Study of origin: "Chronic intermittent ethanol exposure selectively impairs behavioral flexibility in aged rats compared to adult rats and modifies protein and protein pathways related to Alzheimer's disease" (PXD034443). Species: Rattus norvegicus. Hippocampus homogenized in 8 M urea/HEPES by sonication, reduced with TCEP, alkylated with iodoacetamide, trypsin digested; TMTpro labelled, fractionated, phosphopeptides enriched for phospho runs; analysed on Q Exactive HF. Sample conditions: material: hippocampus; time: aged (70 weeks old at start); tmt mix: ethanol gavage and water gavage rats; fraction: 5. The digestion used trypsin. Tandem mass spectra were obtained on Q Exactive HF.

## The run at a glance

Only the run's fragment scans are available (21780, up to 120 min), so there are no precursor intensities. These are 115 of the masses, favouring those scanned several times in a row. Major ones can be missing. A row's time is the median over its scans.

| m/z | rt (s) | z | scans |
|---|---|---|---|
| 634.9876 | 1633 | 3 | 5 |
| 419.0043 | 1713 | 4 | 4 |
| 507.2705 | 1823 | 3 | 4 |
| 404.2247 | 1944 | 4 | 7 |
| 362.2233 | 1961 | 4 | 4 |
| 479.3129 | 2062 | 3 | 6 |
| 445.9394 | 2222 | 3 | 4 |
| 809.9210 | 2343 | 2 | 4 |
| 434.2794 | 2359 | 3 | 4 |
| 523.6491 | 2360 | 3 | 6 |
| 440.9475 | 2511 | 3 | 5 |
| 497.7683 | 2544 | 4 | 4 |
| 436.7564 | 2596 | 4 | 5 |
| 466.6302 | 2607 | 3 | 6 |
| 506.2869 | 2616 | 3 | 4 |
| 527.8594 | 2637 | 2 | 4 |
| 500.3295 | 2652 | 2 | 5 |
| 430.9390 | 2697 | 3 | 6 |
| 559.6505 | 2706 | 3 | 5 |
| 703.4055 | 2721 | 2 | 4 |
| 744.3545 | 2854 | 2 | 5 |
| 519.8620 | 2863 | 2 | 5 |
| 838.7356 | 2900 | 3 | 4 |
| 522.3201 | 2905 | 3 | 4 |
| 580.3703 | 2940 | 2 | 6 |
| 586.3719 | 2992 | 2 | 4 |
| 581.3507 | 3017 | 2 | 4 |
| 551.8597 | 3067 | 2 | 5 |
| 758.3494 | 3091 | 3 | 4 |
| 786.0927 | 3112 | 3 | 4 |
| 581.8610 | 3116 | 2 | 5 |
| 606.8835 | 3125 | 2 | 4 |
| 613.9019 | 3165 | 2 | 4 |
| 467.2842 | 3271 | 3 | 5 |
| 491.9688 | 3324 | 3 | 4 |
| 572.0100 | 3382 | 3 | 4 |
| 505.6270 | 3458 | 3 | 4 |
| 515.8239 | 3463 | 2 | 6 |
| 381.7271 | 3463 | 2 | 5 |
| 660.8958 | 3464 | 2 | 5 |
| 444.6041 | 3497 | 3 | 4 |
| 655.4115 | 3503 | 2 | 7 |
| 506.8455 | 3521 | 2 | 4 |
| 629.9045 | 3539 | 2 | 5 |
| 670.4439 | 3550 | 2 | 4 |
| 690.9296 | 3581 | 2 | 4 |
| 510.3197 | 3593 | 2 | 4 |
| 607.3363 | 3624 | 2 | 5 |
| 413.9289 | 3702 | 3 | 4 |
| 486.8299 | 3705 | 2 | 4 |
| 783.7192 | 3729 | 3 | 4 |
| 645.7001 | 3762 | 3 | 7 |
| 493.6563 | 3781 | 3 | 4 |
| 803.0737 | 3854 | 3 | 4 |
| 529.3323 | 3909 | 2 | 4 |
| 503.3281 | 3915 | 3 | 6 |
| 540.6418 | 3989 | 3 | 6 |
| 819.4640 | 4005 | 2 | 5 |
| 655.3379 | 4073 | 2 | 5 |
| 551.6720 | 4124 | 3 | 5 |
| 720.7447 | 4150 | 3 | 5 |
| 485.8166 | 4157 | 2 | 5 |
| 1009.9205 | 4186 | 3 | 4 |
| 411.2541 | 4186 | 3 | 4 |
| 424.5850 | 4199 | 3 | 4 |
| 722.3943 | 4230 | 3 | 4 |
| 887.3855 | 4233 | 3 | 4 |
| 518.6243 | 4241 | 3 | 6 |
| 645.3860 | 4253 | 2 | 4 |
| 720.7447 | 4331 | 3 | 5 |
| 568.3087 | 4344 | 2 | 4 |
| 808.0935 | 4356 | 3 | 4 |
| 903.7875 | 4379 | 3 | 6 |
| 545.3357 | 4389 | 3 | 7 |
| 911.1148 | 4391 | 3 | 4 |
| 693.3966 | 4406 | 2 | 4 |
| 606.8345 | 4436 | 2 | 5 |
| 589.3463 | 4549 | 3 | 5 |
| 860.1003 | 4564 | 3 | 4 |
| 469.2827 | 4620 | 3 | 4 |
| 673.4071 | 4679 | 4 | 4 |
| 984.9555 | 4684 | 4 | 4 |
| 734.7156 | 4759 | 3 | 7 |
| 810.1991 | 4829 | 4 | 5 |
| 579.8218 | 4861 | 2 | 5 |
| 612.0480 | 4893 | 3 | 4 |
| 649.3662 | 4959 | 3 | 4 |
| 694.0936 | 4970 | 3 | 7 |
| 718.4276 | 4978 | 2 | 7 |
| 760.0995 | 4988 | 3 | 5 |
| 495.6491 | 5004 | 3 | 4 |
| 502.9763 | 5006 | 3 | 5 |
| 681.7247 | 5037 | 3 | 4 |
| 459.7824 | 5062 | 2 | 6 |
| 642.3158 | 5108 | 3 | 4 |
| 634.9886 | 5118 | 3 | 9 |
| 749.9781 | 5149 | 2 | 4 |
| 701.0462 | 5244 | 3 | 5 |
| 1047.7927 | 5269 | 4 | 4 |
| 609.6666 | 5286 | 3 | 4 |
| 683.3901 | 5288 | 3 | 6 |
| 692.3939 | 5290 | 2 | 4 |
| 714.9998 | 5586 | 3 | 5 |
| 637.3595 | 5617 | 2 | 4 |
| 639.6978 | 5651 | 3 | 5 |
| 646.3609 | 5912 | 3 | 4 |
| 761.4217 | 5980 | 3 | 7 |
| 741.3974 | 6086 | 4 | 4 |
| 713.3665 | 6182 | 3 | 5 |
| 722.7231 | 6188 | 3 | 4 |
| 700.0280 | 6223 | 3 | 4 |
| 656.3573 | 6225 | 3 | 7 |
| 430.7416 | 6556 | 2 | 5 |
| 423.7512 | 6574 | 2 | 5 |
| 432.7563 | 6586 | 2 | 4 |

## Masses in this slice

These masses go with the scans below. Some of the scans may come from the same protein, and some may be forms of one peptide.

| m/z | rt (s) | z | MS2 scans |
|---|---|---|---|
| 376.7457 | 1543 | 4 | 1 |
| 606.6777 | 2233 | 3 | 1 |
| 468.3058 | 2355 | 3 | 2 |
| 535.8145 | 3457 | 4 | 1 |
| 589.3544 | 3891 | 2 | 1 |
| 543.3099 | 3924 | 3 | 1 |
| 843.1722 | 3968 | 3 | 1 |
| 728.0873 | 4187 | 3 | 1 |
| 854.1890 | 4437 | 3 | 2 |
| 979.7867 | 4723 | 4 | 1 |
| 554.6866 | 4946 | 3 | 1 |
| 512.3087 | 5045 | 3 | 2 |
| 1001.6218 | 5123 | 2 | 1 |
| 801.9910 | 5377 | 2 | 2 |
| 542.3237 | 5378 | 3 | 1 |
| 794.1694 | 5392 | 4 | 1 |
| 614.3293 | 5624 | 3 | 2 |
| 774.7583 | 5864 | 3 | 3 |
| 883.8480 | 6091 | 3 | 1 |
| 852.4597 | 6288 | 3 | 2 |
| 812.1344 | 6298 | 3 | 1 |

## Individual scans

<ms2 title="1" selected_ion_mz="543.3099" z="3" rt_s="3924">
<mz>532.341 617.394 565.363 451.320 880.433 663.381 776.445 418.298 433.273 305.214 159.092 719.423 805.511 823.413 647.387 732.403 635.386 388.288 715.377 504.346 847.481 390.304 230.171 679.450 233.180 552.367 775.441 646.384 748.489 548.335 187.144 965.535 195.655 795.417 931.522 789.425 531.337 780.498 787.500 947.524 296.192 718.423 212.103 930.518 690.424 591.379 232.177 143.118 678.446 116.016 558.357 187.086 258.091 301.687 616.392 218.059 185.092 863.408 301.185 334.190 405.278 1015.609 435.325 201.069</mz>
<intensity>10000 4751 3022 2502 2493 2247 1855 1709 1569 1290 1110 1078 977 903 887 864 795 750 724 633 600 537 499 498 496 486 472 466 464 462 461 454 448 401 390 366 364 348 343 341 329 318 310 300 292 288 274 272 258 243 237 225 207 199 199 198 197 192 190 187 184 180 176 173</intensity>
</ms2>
Proposed peptide: (+304.21)-INMC(+57.02)GLT(-18.01)TK(+304.21)
P(correct): 85%
Source protein: Aspartate aminotransferase, cytoplasmic (Got1, P13221)
Annotated peaks:
532.341  b2
617.394  y3-H2O
451.320  y1
880.433  b5
663.381  b3
418.298  b1
305.214  intact tag
805.511  y5
823.413  b4
635.386  a3
504.346  a2
390.304  a1
552.367  y2
748.489  y4
965.535  y6
795.417  a4
787.500  y5-H2O
947.524  y6-H2O
218.059  int. C(+57.02)G
185.092  int. T(-18.01)T
863.408  b5-NH3

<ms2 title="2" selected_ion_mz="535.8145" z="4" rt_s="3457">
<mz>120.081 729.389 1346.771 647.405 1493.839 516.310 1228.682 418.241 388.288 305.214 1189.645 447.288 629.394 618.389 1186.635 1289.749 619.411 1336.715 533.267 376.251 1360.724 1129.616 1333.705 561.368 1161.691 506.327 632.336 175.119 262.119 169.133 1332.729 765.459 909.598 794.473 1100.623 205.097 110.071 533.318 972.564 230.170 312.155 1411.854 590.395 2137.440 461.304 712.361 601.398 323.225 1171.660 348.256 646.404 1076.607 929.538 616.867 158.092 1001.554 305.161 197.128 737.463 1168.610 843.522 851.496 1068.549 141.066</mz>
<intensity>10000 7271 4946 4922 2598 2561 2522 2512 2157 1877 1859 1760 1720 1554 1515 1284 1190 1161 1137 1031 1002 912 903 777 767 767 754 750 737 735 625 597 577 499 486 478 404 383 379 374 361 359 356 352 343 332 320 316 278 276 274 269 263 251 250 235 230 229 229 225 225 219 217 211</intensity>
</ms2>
Proposed peptide: (+304.21)-AASIFGGAK(+304.21)PVDTAAR
P(correct): 99%
Source protein: Eukaryotic translation initiation factor 4B (Eif4b, Q5RKG9)
Annotated peaks:
120.081  Imm-F
729.389  y7
1346.771  y11
647.405  b4
1493.839  y12
516.310  b3-H2O
418.241  y4
305.214  intact tag
447.288  b2
629.394  b4-H2O
618.389  int. GGAK(+304.21)
1289.749  y10
619.411  a4
533.267  y5
376.251  b1
561.368  int. GAK(+304.21)
1161.691  y8
506.327  a3
632.336  y6
175.119  y1
262.119  int. FGG
169.133  int. PV-CO
794.473  b5
205.097  int. FG
312.155  int. PVD
1411.854  b9
712.361  y7-NH3
601.398  int. AK(+304.21)P
348.256  a1
616.867  y9^2+
158.092  y1-NH3
197.128  int. PV
851.496  b6

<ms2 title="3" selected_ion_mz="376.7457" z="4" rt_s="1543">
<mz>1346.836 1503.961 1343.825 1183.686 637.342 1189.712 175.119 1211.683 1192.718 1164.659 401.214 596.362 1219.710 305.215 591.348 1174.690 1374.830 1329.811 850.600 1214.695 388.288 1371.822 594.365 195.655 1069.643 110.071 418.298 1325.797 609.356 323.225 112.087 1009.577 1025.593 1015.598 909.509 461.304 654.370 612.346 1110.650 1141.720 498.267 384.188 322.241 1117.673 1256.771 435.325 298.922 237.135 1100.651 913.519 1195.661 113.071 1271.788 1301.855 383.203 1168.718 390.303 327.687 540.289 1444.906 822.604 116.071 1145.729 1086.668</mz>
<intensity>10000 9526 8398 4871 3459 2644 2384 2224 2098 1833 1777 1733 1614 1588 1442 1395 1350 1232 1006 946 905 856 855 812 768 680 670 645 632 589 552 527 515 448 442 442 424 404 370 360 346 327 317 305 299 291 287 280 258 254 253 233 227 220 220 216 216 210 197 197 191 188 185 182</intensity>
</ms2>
Proposed peptide: (+304.21)-IK(+304.21)PRPER
P(correct): 99%
Source protein: RNA polymerase II subunit A C-terminal domain phosphatase SSU72 (Ssu72, Q4KLK9)
Annotated peaks:
1503.961  precursor
637.342  y5-NH3
175.119  y1
401.214  y3
305.215  intact tag
850.600  b2
1069.643  y6-NH3
418.298  b1
112.087  Imm-R-NH3
654.370  y5
384.188  y3-NH3
383.203  y3-H2O
390.303  a1
327.687  y5^2+
540.289  y4-NH3
822.604  a2
1086.668  y6

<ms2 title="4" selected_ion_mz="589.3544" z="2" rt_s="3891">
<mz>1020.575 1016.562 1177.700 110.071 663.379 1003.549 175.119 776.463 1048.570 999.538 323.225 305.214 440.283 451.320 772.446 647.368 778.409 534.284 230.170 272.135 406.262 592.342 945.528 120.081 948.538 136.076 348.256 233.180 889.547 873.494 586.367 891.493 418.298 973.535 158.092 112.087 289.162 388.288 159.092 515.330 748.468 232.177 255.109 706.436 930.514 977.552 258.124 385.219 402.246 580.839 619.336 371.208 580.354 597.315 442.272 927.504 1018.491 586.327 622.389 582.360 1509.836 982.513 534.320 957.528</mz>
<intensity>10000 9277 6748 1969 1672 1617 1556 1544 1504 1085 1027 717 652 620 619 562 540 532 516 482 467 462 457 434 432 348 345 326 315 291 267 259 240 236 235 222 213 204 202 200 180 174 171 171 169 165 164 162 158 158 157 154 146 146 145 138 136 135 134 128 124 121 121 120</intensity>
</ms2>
Proposed peptide: (+304.21)-TWALLNR
P(correct): 99%
Source protein: Ras-specific guanine nucleotide-releasing factor RalGPS1 (Ralgps1, D3ZLR4)
Annotated peaks:
1177.700  precursor
663.379  b3
175.119  y1
776.463  b4
305.214  intact tag
772.446  y6
272.135  y2-NH3
406.262  b1
592.342  b2
889.547  b5
586.367  y5
158.092  y1-NH3
112.087  Imm-R-NH3
289.162  y2
159.092  Imm-W
515.330  y4
748.468  a4
385.219  y3-NH3
402.246  y3
580.839  precursor-NH3^2+
580.354  precursor-H2O^2+

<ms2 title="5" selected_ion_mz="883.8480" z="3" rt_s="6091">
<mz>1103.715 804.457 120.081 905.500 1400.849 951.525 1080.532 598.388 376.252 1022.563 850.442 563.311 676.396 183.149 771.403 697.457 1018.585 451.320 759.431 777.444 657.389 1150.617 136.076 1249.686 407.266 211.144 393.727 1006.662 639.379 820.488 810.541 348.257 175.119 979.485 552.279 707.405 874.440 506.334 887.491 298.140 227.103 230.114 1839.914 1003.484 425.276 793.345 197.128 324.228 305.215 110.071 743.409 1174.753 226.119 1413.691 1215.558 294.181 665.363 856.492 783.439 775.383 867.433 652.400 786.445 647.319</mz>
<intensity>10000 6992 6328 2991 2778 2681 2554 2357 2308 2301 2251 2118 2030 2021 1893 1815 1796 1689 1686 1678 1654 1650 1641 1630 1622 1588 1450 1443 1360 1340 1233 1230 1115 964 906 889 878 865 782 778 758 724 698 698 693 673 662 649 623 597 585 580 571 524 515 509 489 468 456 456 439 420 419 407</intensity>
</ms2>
Proposed peptide: (+304.21)-APPSFFAQVPQ(+0.98)APPVLVFK(+304.21)
P(correct): 98%
Source protein: Aspartate aminotransferase, cytoplasmic (Got1, P13221)
Annotated peaks:
1103.715  y7
804.457  b5
120.081  Imm-F
1400.849  y10
951.525  b6
598.388  y2
376.252  b1
1022.563  b7
697.457  y3
451.320  y1
657.389  b4
1150.617  b8
1249.686  b9
407.266  int. PPVL
1006.662  y6
639.379  b4-H2O
810.541  y4
348.257  a1
506.334  int. PPVLV
298.140  int. PQ(+0.98)A
227.103  int. PQ(+0.98)
197.128  int. VP
305.215  intact tag
1174.753  y8
294.181  int. PPV
652.400  y9^2+
786.445  b5-H2O
647.319  int. PPSFFA

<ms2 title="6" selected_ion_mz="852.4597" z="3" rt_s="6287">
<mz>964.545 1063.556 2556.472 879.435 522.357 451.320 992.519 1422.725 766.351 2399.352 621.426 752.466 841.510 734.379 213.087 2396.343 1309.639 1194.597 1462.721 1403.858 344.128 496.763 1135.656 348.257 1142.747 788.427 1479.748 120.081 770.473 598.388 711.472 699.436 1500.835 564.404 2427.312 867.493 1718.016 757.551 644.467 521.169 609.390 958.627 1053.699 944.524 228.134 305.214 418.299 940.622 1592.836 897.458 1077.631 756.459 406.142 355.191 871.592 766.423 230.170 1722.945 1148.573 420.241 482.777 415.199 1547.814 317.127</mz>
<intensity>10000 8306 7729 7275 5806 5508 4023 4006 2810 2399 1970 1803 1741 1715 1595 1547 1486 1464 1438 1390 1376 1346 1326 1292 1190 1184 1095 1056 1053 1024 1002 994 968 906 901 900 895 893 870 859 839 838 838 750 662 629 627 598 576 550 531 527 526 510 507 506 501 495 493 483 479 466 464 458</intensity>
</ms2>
Proposed peptide: (+304.21)-DWC(+57.02)LLAMNLGLPDMVAK(+304.21)
P(correct): 99%
Source protein: Death-associated protein kinase 1 (Dapk1, A0A0G2K5V8)
Annotated peaks:
964.545  y6
1063.556  b6
879.435  b4
522.357  y2
451.320  y1
992.519  b5
766.351  b3
621.426  y3
752.466  y4
213.087  int. PD
1194.597  b7
344.128  int. PDM
867.493  y5
228.134  int. NL
305.214  intact tag
1077.631  y7
420.241  b1
482.777  y6^2+
317.127  int. AMN

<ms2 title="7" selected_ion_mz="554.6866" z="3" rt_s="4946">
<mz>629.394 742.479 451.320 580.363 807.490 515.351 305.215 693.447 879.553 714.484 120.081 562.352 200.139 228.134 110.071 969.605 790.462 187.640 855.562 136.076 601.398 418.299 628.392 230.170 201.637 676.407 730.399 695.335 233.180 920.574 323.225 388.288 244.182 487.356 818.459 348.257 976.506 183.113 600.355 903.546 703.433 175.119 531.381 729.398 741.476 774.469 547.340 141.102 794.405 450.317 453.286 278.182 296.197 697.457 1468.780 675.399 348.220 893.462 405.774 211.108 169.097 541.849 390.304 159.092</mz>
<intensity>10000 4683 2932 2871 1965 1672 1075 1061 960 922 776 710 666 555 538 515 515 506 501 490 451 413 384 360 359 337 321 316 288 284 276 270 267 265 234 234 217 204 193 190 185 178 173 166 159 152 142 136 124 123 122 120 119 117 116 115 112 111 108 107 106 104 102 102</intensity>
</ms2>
Proposed peptide: (+304.21)-PINIINLEK(+304.21)
P(correct): 99%
Source protein: Exostosin-like 2 (Extl2, F7F8T0)
Annotated peaks:
629.394  b3
742.479  b4
451.320  y1
580.363  y2
807.490  y4
515.351  b2
305.215  intact tag
693.447  y3
714.484  a4
562.352  y2-H2O
200.139  int. IN-CO
228.134  int. IN
969.605  b6
790.462  y4-NH3
855.562  b5
601.398  a3
920.574  y5
487.356  a2
903.546  y5-NH3

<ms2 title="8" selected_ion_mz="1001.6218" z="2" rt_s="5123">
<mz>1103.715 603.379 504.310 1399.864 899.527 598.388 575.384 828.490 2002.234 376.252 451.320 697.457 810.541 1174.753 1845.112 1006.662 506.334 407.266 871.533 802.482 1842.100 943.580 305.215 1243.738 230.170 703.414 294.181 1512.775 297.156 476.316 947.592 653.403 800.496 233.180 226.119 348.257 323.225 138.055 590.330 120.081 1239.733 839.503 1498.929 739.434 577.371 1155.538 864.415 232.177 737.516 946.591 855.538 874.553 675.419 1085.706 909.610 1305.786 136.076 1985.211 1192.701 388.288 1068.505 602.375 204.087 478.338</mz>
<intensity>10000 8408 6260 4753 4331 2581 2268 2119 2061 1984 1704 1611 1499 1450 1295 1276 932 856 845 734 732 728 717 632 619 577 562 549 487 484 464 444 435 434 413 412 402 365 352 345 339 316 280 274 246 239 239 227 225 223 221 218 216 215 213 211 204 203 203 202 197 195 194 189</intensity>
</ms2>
Against scan 5, the neutral mass is about 647.29 Da lighter. The peaks in common include scan 5's b1, y1, y2, y3, y4, y6, y7 and y8.
Proposed peptide: (+304.21)-AQVPQAPPVLVFK(+304.21)
P(correct): 99%
Source protein: Aspartate aminotransferase, cytoplasmic (Got1, P13221)
Annotated peaks:
1103.715  y7
603.379  b3
504.310  b2
1399.864  y10
899.527  b6
598.388  y2
575.384  a3
828.490  b5
2002.234  precursor
376.252  b1
451.320  y1
697.457  y3
810.541  y4
1174.753  y8
1006.662  y6
506.334  int. PPVLV
407.266  int. PPVL
871.533  a6
305.215  intact tag
294.181  int. PPV
297.156  int. PQA
476.316  a2
653.403  int. PPVLVF
800.496  a5
226.119  int. PQ
348.257  a1
590.330  int. PQAPPV
120.081  Imm-F
1498.929  y11
909.610  y5
1305.786  b10
1192.701  b9

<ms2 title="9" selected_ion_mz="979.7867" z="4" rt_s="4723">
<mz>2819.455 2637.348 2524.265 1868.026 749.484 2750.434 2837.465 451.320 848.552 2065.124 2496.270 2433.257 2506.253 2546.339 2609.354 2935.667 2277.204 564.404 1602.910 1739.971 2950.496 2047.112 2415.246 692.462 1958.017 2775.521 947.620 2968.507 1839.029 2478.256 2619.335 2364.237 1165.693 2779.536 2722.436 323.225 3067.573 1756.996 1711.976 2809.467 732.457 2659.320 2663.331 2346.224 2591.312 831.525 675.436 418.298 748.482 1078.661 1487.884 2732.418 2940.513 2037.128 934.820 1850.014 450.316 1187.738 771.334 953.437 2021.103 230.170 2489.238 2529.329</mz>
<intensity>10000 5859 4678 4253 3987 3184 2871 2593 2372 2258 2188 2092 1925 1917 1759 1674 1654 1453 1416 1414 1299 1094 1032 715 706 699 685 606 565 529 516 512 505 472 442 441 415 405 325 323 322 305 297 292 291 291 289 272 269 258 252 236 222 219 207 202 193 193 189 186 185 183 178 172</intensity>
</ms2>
Proposed peptide: no reliable match

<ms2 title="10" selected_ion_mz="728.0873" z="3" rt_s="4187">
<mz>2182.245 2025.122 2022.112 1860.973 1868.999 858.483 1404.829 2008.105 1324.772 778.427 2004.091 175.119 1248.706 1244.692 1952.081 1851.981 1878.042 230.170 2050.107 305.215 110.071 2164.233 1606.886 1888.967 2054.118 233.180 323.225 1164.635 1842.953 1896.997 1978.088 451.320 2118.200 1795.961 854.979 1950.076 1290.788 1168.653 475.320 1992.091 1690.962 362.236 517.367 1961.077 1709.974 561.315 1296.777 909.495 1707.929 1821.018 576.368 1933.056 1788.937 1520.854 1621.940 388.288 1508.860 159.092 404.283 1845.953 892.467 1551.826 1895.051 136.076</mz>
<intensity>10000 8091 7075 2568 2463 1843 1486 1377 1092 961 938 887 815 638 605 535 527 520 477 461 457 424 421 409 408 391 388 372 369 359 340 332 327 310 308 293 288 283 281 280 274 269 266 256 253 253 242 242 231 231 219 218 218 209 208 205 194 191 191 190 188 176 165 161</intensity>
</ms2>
Proposed peptide: (+304.21)-GLTSDNK(+304.21)PSLSWLR
P(correct): 99%
Source protein: Rho GTPase activating protein 1 (Arhgap1, A0A0G2JYR5)
Annotated peaks:
2182.245  precursor
858.483  y7
1404.829  y9
1324.772  b7
778.427  b5
175.119  y1
305.215  intact tag
1606.886  y11
1290.788  y8
475.320  b2
1690.962  b11-H2O
362.236  b1
561.315  y4
1296.777  a7
1707.929  y12
1821.018  y13
576.368  b3
1621.940  b10
1508.860  b9
159.092  Imm-W
892.467  b6
1895.051  b12

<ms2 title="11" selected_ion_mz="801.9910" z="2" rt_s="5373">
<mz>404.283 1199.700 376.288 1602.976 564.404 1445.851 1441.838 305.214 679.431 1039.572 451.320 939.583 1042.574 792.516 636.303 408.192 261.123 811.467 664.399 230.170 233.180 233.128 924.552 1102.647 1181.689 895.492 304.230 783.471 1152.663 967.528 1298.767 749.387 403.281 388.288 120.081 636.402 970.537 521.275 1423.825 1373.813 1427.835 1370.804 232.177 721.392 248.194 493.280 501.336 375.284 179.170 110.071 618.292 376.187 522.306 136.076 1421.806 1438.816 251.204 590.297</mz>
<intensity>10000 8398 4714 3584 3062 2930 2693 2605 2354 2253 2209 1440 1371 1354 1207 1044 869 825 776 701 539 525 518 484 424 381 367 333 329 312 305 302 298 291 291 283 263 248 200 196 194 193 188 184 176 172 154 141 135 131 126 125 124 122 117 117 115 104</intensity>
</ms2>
Proposed peptide: (+304.21)-VPYFIDLK(+304.21)
P(correct): 99%
Source protein: Lysophosphatidylserine lipase ABHD12 (Abhd12, Q6AYT7)
Annotated peaks:
404.283  b1
1199.700  y7
376.288  a1
1602.976  precursor
564.404  y2
305.214  intact tag
679.431  y3
1039.572  b6
451.320  y1
939.583  y5
792.516  y4
636.303  int. PYFID
408.192  int. PYF
261.123  int. PY
811.467  b4
664.399  b3
233.128  int. PY-CO
924.552  b5
1102.647  y6
1181.689  y7-H2O
783.471  a4
1152.663  b7
749.387  int. PYFIDL
120.081  Imm-F
636.402  a3
521.275  int. PYFI
501.336  b2
376.187  int. FID
136.076  Imm-Y

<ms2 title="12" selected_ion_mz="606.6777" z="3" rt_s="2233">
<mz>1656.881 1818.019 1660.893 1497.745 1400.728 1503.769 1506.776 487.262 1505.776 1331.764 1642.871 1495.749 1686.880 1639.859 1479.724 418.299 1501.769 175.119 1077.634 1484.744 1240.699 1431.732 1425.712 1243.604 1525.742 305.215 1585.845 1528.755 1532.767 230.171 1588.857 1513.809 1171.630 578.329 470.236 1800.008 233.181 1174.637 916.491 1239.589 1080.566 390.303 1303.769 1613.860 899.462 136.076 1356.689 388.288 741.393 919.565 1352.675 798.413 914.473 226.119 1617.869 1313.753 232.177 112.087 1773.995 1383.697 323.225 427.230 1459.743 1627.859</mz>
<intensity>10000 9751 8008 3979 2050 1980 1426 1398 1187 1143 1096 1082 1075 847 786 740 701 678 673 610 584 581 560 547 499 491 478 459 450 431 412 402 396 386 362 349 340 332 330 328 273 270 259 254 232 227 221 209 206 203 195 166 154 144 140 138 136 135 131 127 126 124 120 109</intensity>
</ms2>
Proposed peptide: (+304.21)-IC(+57.02)YGTK(+304.21)PGASR
P(correct): 99%
Source protein: ELMO domain containing 1 (Elmod1, A0A8I6GJG9)
Annotated peaks:
1818.019  precursor
1400.728  y10
487.262  y5
1331.764  b6
418.299  b1
175.119  y1
1077.634  y8
1240.699  y9
305.215  intact tag
578.329  b2
470.236  y5-NH3
390.303  a1
1303.769  a6
899.462  b5
136.076  Imm-Y
741.393  b3
919.565  y6
798.413  b4
1313.753  b6-H2O
112.087  Imm-R-NH3
1383.697  y10-NH3

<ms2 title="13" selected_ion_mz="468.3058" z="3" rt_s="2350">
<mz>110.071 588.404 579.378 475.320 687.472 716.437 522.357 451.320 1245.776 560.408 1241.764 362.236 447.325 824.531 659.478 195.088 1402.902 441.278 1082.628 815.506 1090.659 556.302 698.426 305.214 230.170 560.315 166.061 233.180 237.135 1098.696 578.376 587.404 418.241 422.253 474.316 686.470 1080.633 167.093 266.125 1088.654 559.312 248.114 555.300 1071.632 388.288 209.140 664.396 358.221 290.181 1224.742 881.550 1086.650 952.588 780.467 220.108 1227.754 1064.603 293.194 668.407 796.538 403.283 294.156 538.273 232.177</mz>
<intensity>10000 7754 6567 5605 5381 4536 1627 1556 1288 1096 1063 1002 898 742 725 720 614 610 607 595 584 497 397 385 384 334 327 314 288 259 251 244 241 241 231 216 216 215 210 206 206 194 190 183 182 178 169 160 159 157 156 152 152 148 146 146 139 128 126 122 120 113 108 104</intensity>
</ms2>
Proposed peptide: (+304.21)-GLIVHGAK(+304.21)
P(correct): 99%
Source protein: Ethylmalonyl-CoA decarboxylase (Echdc1, Q6AYG5)
Annotated peaks:
110.071  Imm-H
588.404  b3
579.378  y3
475.320  b2
687.472  b4
716.437  y4
522.357  y2
451.320  y1
560.408  a3
362.236  b1
447.325  a2
824.531  b5
659.478  a4
195.088  int. HG
1402.902  precursor
441.278  b6^2+
815.506  y5
698.426  y4-H2O
305.214  intact tag
237.135  int. VH
167.093  int. HG-CO
266.125  int. HGA
209.140  int. VH-CO
881.550  b6
952.588  b7
796.538  a5
294.156  int. VHG

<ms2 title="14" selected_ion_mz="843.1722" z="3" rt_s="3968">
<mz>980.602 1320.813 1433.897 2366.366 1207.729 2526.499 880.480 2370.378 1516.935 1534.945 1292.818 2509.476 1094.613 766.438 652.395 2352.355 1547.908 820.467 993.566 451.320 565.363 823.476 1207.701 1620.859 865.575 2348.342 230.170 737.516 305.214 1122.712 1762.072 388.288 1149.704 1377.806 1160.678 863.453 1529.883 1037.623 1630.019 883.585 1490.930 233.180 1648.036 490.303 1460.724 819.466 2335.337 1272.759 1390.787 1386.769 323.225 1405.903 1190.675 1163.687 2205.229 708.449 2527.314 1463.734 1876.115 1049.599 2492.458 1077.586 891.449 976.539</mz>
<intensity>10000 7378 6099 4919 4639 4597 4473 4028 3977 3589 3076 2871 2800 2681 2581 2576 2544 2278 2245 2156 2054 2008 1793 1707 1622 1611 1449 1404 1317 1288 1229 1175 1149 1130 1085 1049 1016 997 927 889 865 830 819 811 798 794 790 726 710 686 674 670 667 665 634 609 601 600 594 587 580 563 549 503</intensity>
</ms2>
Proposed peptide: (+304.21)-K(+304.21)QN(+0.98)GIGILTLNNSNK(+304.21)
P(correct): 99%
Source protein: Ethylmalonyl-CoA decarboxylase (Echdc1, Q6AYG5)
Annotated peaks:
980.602  b3
1320.813  b7
1433.897  b8
1207.729  b6
880.480  y5
1516.935  b9-H2O
1534.945  b9
1292.818  a7
1094.613  y7
766.438  y4
652.395  y3
1547.908  y12
993.566  y6
451.320  y1
565.363  y2
1207.701  y8
865.575  b2
737.516  b1
305.214  intact tag
1762.072  b11
1377.806  y10
863.453  y5-NH3
1529.883  y12-H2O
1037.623  b4
1630.019  b10-H2O
1648.036  b10
1405.903  a8
1190.675  y8-NH3
708.449  b8-H2O^2+
1876.115  b12
1077.586  y7-NH3
976.539  y6-NH3

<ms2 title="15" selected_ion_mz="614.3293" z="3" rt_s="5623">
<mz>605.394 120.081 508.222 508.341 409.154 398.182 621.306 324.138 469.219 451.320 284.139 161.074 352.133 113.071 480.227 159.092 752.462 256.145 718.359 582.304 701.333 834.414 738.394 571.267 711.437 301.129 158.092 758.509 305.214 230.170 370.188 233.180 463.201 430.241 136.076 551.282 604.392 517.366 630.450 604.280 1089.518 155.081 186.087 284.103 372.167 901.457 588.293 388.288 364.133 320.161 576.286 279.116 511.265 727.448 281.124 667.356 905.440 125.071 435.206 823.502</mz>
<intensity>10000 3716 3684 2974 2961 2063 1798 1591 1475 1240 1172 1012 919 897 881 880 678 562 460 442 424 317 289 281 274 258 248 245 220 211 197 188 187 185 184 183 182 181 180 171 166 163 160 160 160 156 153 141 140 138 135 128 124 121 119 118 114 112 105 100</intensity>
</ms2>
Proposed peptide: no peptide assigned

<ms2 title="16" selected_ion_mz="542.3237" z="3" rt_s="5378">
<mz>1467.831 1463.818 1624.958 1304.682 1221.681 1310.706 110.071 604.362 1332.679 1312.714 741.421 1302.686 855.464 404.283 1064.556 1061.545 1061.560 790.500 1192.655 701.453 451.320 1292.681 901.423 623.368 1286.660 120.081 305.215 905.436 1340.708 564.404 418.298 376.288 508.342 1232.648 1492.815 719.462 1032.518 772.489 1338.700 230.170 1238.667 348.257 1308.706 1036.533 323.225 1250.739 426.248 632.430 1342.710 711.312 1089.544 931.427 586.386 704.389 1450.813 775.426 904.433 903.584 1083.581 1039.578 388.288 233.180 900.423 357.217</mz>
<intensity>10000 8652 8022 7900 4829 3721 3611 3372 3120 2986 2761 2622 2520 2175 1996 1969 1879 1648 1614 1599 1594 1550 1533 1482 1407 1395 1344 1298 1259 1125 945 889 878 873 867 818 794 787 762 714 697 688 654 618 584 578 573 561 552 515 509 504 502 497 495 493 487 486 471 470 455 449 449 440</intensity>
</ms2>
Proposed peptide: no reliable match

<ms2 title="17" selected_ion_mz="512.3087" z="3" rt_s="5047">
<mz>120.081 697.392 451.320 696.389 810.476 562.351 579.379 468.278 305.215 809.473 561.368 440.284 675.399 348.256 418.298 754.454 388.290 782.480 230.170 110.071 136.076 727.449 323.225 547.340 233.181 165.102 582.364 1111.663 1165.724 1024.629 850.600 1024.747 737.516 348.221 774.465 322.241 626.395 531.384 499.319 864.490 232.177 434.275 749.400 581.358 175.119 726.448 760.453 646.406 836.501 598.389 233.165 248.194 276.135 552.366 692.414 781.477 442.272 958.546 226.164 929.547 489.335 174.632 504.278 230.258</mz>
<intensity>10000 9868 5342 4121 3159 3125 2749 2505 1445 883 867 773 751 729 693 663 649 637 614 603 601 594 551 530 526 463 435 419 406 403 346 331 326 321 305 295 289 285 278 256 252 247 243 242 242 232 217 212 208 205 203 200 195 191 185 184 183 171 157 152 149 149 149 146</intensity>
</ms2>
Proposed peptide: (+304.21)-YLDLFQK(+304.21)
P(correct): 98%
Source protein: Exostosin-like 2 (Extl2, F7F8T0)
Annotated peaks:
120.081  Imm-F
451.320  y1
696.389  b3
562.351  y2-NH3
579.379  y2
468.278  b1
305.215  intact tag
809.473  b4
561.368  y2-H2O
440.284  a1
136.076  Imm-Y
581.358  b2
726.448  y3
276.135  int. FQ
781.477  a4
226.164  y1^2+

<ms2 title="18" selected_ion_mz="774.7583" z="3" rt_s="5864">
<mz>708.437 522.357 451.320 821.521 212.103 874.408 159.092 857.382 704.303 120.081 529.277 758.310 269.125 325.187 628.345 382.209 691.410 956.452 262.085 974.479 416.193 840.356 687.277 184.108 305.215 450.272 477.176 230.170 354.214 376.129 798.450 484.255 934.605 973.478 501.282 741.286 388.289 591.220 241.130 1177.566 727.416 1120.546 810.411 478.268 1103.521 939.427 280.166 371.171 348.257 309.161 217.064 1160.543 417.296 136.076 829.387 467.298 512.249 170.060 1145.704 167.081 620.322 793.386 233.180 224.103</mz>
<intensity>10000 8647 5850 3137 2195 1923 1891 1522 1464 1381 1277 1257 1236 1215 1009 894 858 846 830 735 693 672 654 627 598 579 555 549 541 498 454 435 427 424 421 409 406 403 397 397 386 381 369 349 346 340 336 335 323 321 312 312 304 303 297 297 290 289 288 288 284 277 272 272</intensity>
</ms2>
Proposed peptide: M(+15.99)NNTNLAVVFGPNLLWAK(+304.21)
P(correct): 98%
Source protein: Rho GTPase activating protein 1 (Arhgap1, A0A0G2JYR5)
Annotated peaks:
708.437  y3
522.357  y2
451.320  y1
821.521  y4
212.103  int. PN
874.408  b8
159.092  Imm-W
857.382  b8-NH3
704.303  b6
120.081  Imm-F
758.310  b7-NH3
269.125  int. GPN
325.187  int. PNL
382.209  int. GPNL
691.410  y3-NH3
956.452  b9-NH3
262.085  b2
416.193  int. FGPN
687.277  b6-NH3
184.108  int. PN-CO
305.215  intact tag
477.176  b4
376.129  b3
934.605  y5
973.478  b9
591.220  b5
1177.566  b11
1120.546  b10
810.411  b8-CH4SO
1103.521  b10-NH3
1160.543  b11-NH3
1145.704  y7

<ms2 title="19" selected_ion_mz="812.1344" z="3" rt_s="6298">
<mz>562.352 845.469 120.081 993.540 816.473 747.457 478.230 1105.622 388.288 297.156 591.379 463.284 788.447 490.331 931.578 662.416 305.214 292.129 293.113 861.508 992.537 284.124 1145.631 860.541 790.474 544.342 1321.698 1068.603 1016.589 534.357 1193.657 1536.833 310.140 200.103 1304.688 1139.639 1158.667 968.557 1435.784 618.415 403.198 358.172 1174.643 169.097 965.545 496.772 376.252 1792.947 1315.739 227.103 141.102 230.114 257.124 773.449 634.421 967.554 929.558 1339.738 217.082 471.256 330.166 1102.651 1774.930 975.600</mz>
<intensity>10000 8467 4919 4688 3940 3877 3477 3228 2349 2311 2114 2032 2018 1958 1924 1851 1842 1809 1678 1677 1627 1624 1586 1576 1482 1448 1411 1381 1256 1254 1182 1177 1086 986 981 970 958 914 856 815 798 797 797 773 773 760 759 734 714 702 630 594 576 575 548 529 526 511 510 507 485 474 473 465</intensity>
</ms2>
Proposed peptide: (+304.21)-SIIEIASTGIESLPVNFALR
P(correct): 99%
Source protein: Tripartite motif-containing protein 59 (Trim59, B5DF13)
Annotated peaks:
120.081  Imm-F
816.473  y7
747.457  b4
931.578  b6
305.214  intact tag
1145.631  y10
860.541  b5
1016.589  y9
1158.667  b9-H2O
618.415  b3
1315.739  y12
929.558  y8
330.166  int. IES

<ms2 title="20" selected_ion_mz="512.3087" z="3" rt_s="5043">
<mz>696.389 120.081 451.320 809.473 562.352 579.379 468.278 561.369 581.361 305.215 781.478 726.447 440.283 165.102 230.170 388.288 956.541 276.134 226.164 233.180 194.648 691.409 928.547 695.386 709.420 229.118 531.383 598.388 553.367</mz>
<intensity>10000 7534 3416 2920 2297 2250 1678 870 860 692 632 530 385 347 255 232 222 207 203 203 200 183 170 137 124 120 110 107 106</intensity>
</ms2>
The same precursor as scan 17 and at about the same time. Recurring here: scan 17's b1, b2, b3, b4, y1, y1^2+, y2 and y3.
Proposed peptide: (+304.21)-YLDLFQK(+304.21)
P(correct): 99%
Source protein: Exostosin-like 2 (Extl2, F7F8T0)
Annotated peaks:
696.389  b3
120.081  Imm-F
451.320  y1
809.473  b4
562.352  y2-NH3
579.379  y2
468.278  b1
561.369  y2-H2O
581.361  b2
305.215  intact tag
781.478  a4
726.447  y3
440.283  a1
956.541  b5
276.134  int. FQ
226.164  y1^2+
928.547  a5
709.420  y3-NH3
229.118  int. LD
553.367  a2

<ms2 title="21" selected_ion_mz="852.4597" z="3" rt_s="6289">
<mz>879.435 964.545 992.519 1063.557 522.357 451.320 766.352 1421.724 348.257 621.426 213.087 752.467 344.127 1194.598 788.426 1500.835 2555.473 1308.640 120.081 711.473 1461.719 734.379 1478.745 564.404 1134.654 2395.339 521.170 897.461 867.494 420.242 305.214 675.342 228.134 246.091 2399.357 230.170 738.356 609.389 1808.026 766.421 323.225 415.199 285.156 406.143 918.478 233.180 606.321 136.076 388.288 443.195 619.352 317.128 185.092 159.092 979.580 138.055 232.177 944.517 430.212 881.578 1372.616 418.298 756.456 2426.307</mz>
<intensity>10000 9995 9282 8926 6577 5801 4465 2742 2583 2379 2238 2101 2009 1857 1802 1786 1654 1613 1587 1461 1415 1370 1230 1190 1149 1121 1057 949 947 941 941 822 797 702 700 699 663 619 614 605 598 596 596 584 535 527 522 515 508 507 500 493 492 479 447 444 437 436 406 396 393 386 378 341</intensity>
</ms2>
The same precursor as scan 6 and at about the same time. Recurring here: that scan's b6, b7, y1, y2, y3, y4, y5 and y6.
Proposed peptide: (+304.21)-DWC(+57.02)LLAMNLGLPDMVAK(+304.21)
P(correct): 99%
Source protein: Death-associated protein kinase 1 (Dapk1, A0A0G2K5V8)
Annotated peaks:
879.435  b4
964.545  y6
992.519  b5
1063.557  b6
522.357  y2
451.320  y1
766.352  b3
1421.724  b9
621.426  y3
213.087  int. PD
752.467  y4
344.127  int. PDM
1194.598  b7
1308.640  b8
1461.719  b10-NH3
1478.745  b10
1134.654  y8
867.494  y5
420.242  b1
305.214  intact tag
228.134  int. NL
246.091  int. MN
738.356  a3
285.156  int. NLG
606.321  b2
443.195  int. PDMV
317.128  int. AMN
185.092  int. PD-CO
159.092  Imm-W
430.212  int. LAMN

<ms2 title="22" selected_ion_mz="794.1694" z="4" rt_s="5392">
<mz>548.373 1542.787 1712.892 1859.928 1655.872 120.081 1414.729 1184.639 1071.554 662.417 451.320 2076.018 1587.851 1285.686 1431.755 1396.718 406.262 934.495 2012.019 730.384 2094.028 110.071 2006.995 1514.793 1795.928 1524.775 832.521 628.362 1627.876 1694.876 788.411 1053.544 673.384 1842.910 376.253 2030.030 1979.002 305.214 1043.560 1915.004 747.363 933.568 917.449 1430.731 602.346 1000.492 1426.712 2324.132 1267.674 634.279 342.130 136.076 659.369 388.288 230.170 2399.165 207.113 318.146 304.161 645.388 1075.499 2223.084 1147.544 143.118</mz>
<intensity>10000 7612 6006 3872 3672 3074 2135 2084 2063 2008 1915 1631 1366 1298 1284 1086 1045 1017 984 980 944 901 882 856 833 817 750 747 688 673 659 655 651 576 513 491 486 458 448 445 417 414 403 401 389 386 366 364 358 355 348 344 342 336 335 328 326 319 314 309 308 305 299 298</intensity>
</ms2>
Proposed peptide: (+304.21)-TPGTWSHITEQIGM(+15.99)FSFTGLNPK(+304.21)
P(correct): 99%
Source protein: Aspartate aminotransferase, cytoplasmic (Got1, P13221)
Annotated peaks:
548.373  y2
1542.787  b11
1712.892  b13
1859.928  b14
1655.872  b12
120.081  Imm-F
1414.729  b10
1184.639  b8
1071.554  b7
662.417  y3
451.320  y1
2076.018  b16-H2O
1285.686  b9
1396.718  b10-H2O
406.262  b1
934.495  b6
2094.028  b16
110.071  Imm-H
2006.995  b15
1514.793  a11
1795.928  b14-CH4SO
1524.775  b11-H2O
832.521  y5
1627.876  a12
1694.876  b13-H2O
1053.544  b7-H2O
1842.910  b14-NH3
2030.030  b16-CH4SO
1979.002  a15
305.214  intact tag
1043.560  a7
933.568  y6
2324.132  b18-H2O
1267.674  b9-H2O
2399.165  b19
318.146  int. IGM(+15.99)
645.388  y3-NH3
2223.084  b17-H2O

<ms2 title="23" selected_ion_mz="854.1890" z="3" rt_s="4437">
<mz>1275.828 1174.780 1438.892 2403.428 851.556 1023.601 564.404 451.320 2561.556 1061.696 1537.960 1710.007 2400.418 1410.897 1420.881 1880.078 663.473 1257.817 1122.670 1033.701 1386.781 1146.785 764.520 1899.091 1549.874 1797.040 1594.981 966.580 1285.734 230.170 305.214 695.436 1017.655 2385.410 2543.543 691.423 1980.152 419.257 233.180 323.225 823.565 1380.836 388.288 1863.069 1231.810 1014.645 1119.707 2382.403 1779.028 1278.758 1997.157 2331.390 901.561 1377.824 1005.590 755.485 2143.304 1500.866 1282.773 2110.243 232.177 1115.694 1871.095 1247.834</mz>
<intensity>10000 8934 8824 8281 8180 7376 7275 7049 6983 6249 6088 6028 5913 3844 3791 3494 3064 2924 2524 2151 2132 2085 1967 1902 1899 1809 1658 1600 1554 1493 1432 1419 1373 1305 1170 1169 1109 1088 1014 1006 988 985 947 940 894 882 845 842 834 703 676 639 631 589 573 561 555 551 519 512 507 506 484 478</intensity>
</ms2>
Proposed peptide: (+304.21)-NK(+304.21)PLITYVGDSTVLK(+304.21)
P(correct): 99%
Source protein: Embigin (Emb, O88775)
Annotated peaks:
1275.828  b6
1174.780  b5
1438.892  b7
851.556  b2
1023.601  y7
564.404  y2
451.320  y1
1061.696  b4
1537.960  b8
1710.007  b10
1410.897  a7
1420.881  b7-H2O
1880.078  b12-H2O
663.473  y3
1257.817  b6-H2O
1122.670  y8
1033.701  a4
1386.781  y10
1146.785  a5
764.520  y4
1797.040  b11
1594.981  b9
966.580  y6
1285.734  y9
305.214  intact tag
419.257  b1
823.565  a2
1779.028  b11-H2O
1997.157  b13
1005.590  y7-H2O
2110.243  b14
1247.834  a6

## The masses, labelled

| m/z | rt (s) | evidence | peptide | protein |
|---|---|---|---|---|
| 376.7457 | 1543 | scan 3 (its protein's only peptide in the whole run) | (+304.21)-IK(+304.21)PRPER | Ssu72 (rests on one peptide) |
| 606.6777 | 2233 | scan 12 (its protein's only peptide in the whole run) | (+304.21)-IC(+57.02)YGTK(+304.21)PGASR | Elmod1 (rests on one peptide) |
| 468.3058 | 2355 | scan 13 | (+304.21)-GLIVHGAK(+304.21) | Echdc1 |
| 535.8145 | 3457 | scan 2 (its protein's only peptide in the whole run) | (+304.21)-AASIFGGAK(+304.21)PVDTAAR | Eif4b (rests on one peptide) |
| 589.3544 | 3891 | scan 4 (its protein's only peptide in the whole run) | (+304.21)-TWALLNR | Ralgps1 (rests on one peptide) |
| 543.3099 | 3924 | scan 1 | (+304.21)-INMC(+57.02)GLT(-18.01)TK(+304.21) | Got1 |
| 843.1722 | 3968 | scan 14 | (+304.21)-K(+304.21)QN(+0.98)GIGILTLNNSNK(+304.21) | Echdc1 |
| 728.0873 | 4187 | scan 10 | (+304.21)-GLTSDNK(+304.21)PSLSWLR | Arhgap1 |
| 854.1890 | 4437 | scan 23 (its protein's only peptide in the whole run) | (+304.21)-NK(+304.21)PLITYVGDSTVLK(+304.21) | Emb (rests on one peptide) |
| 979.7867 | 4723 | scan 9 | unknown | - |
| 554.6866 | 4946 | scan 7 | (+304.21)-PINIINLEK(+304.21) | Extl2 |
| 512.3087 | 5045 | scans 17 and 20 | (+304.21)-YLDLFQK(+304.21) | Extl2 |
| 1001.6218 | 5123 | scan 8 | (+304.21)-AQVPQAPPVLVFK(+304.21) | Got1 |
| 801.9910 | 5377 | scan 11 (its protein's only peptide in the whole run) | (+304.21)-VPYFIDLK(+304.21) | Abhd12 (rests on one peptide) |
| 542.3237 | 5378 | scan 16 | unknown | - |
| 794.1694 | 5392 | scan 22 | (+304.21)-TPGTWSHITEQIGM(+15.99)FSFTGLNPK(+304.21) | Got1 |
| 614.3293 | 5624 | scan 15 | unknown | - |
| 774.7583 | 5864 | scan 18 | M(+15.99)NNTNLAVVFGPNLLWAK(+304.21) | Arhgap1 |
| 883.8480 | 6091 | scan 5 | (+304.21)-APPSFFAQVPQ(+0.98)APPVLVFK(+304.21) | Got1 |
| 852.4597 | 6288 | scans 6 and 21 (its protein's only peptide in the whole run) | (+304.21)-DWC(+57.02)LLAMNLGLPDMVAK(+304.21) | Dapk1 (rests on one peptide) |
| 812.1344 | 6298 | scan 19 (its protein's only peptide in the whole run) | (+304.21)-SIIEIASTGIESLPVNFALR | Trim59 (rests on one peptide) |

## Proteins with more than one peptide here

- Scans 1, 5, 8 and 22: 4 peptides of Aspartate aminotransferase, cytoplasmic (Got1, P13221). These scans cover residues 2-20, 347-369 and 388-396 of its 413 residues.
- Scans 7, 17 and 20: 2 peptides of Exostosin-like 2 (Extl2, F7F8T0). These scans cover residues 223-229 and 267-275 of its 330 residues.
- Scans 10 and 18: 2 peptides of Rho GTPase activating protein 1 (Arhgap1, A0A0G2JYR5). These scans cover residues 224-237 and 483-500 of its 535 residues.
- Scans 13 and 14: 2 peptides of Ethylmalonyl-CoA decarboxylase (Echdc1, Q6AYG5). These scans cover residues 52-66 and 93-100 of its 299 residues.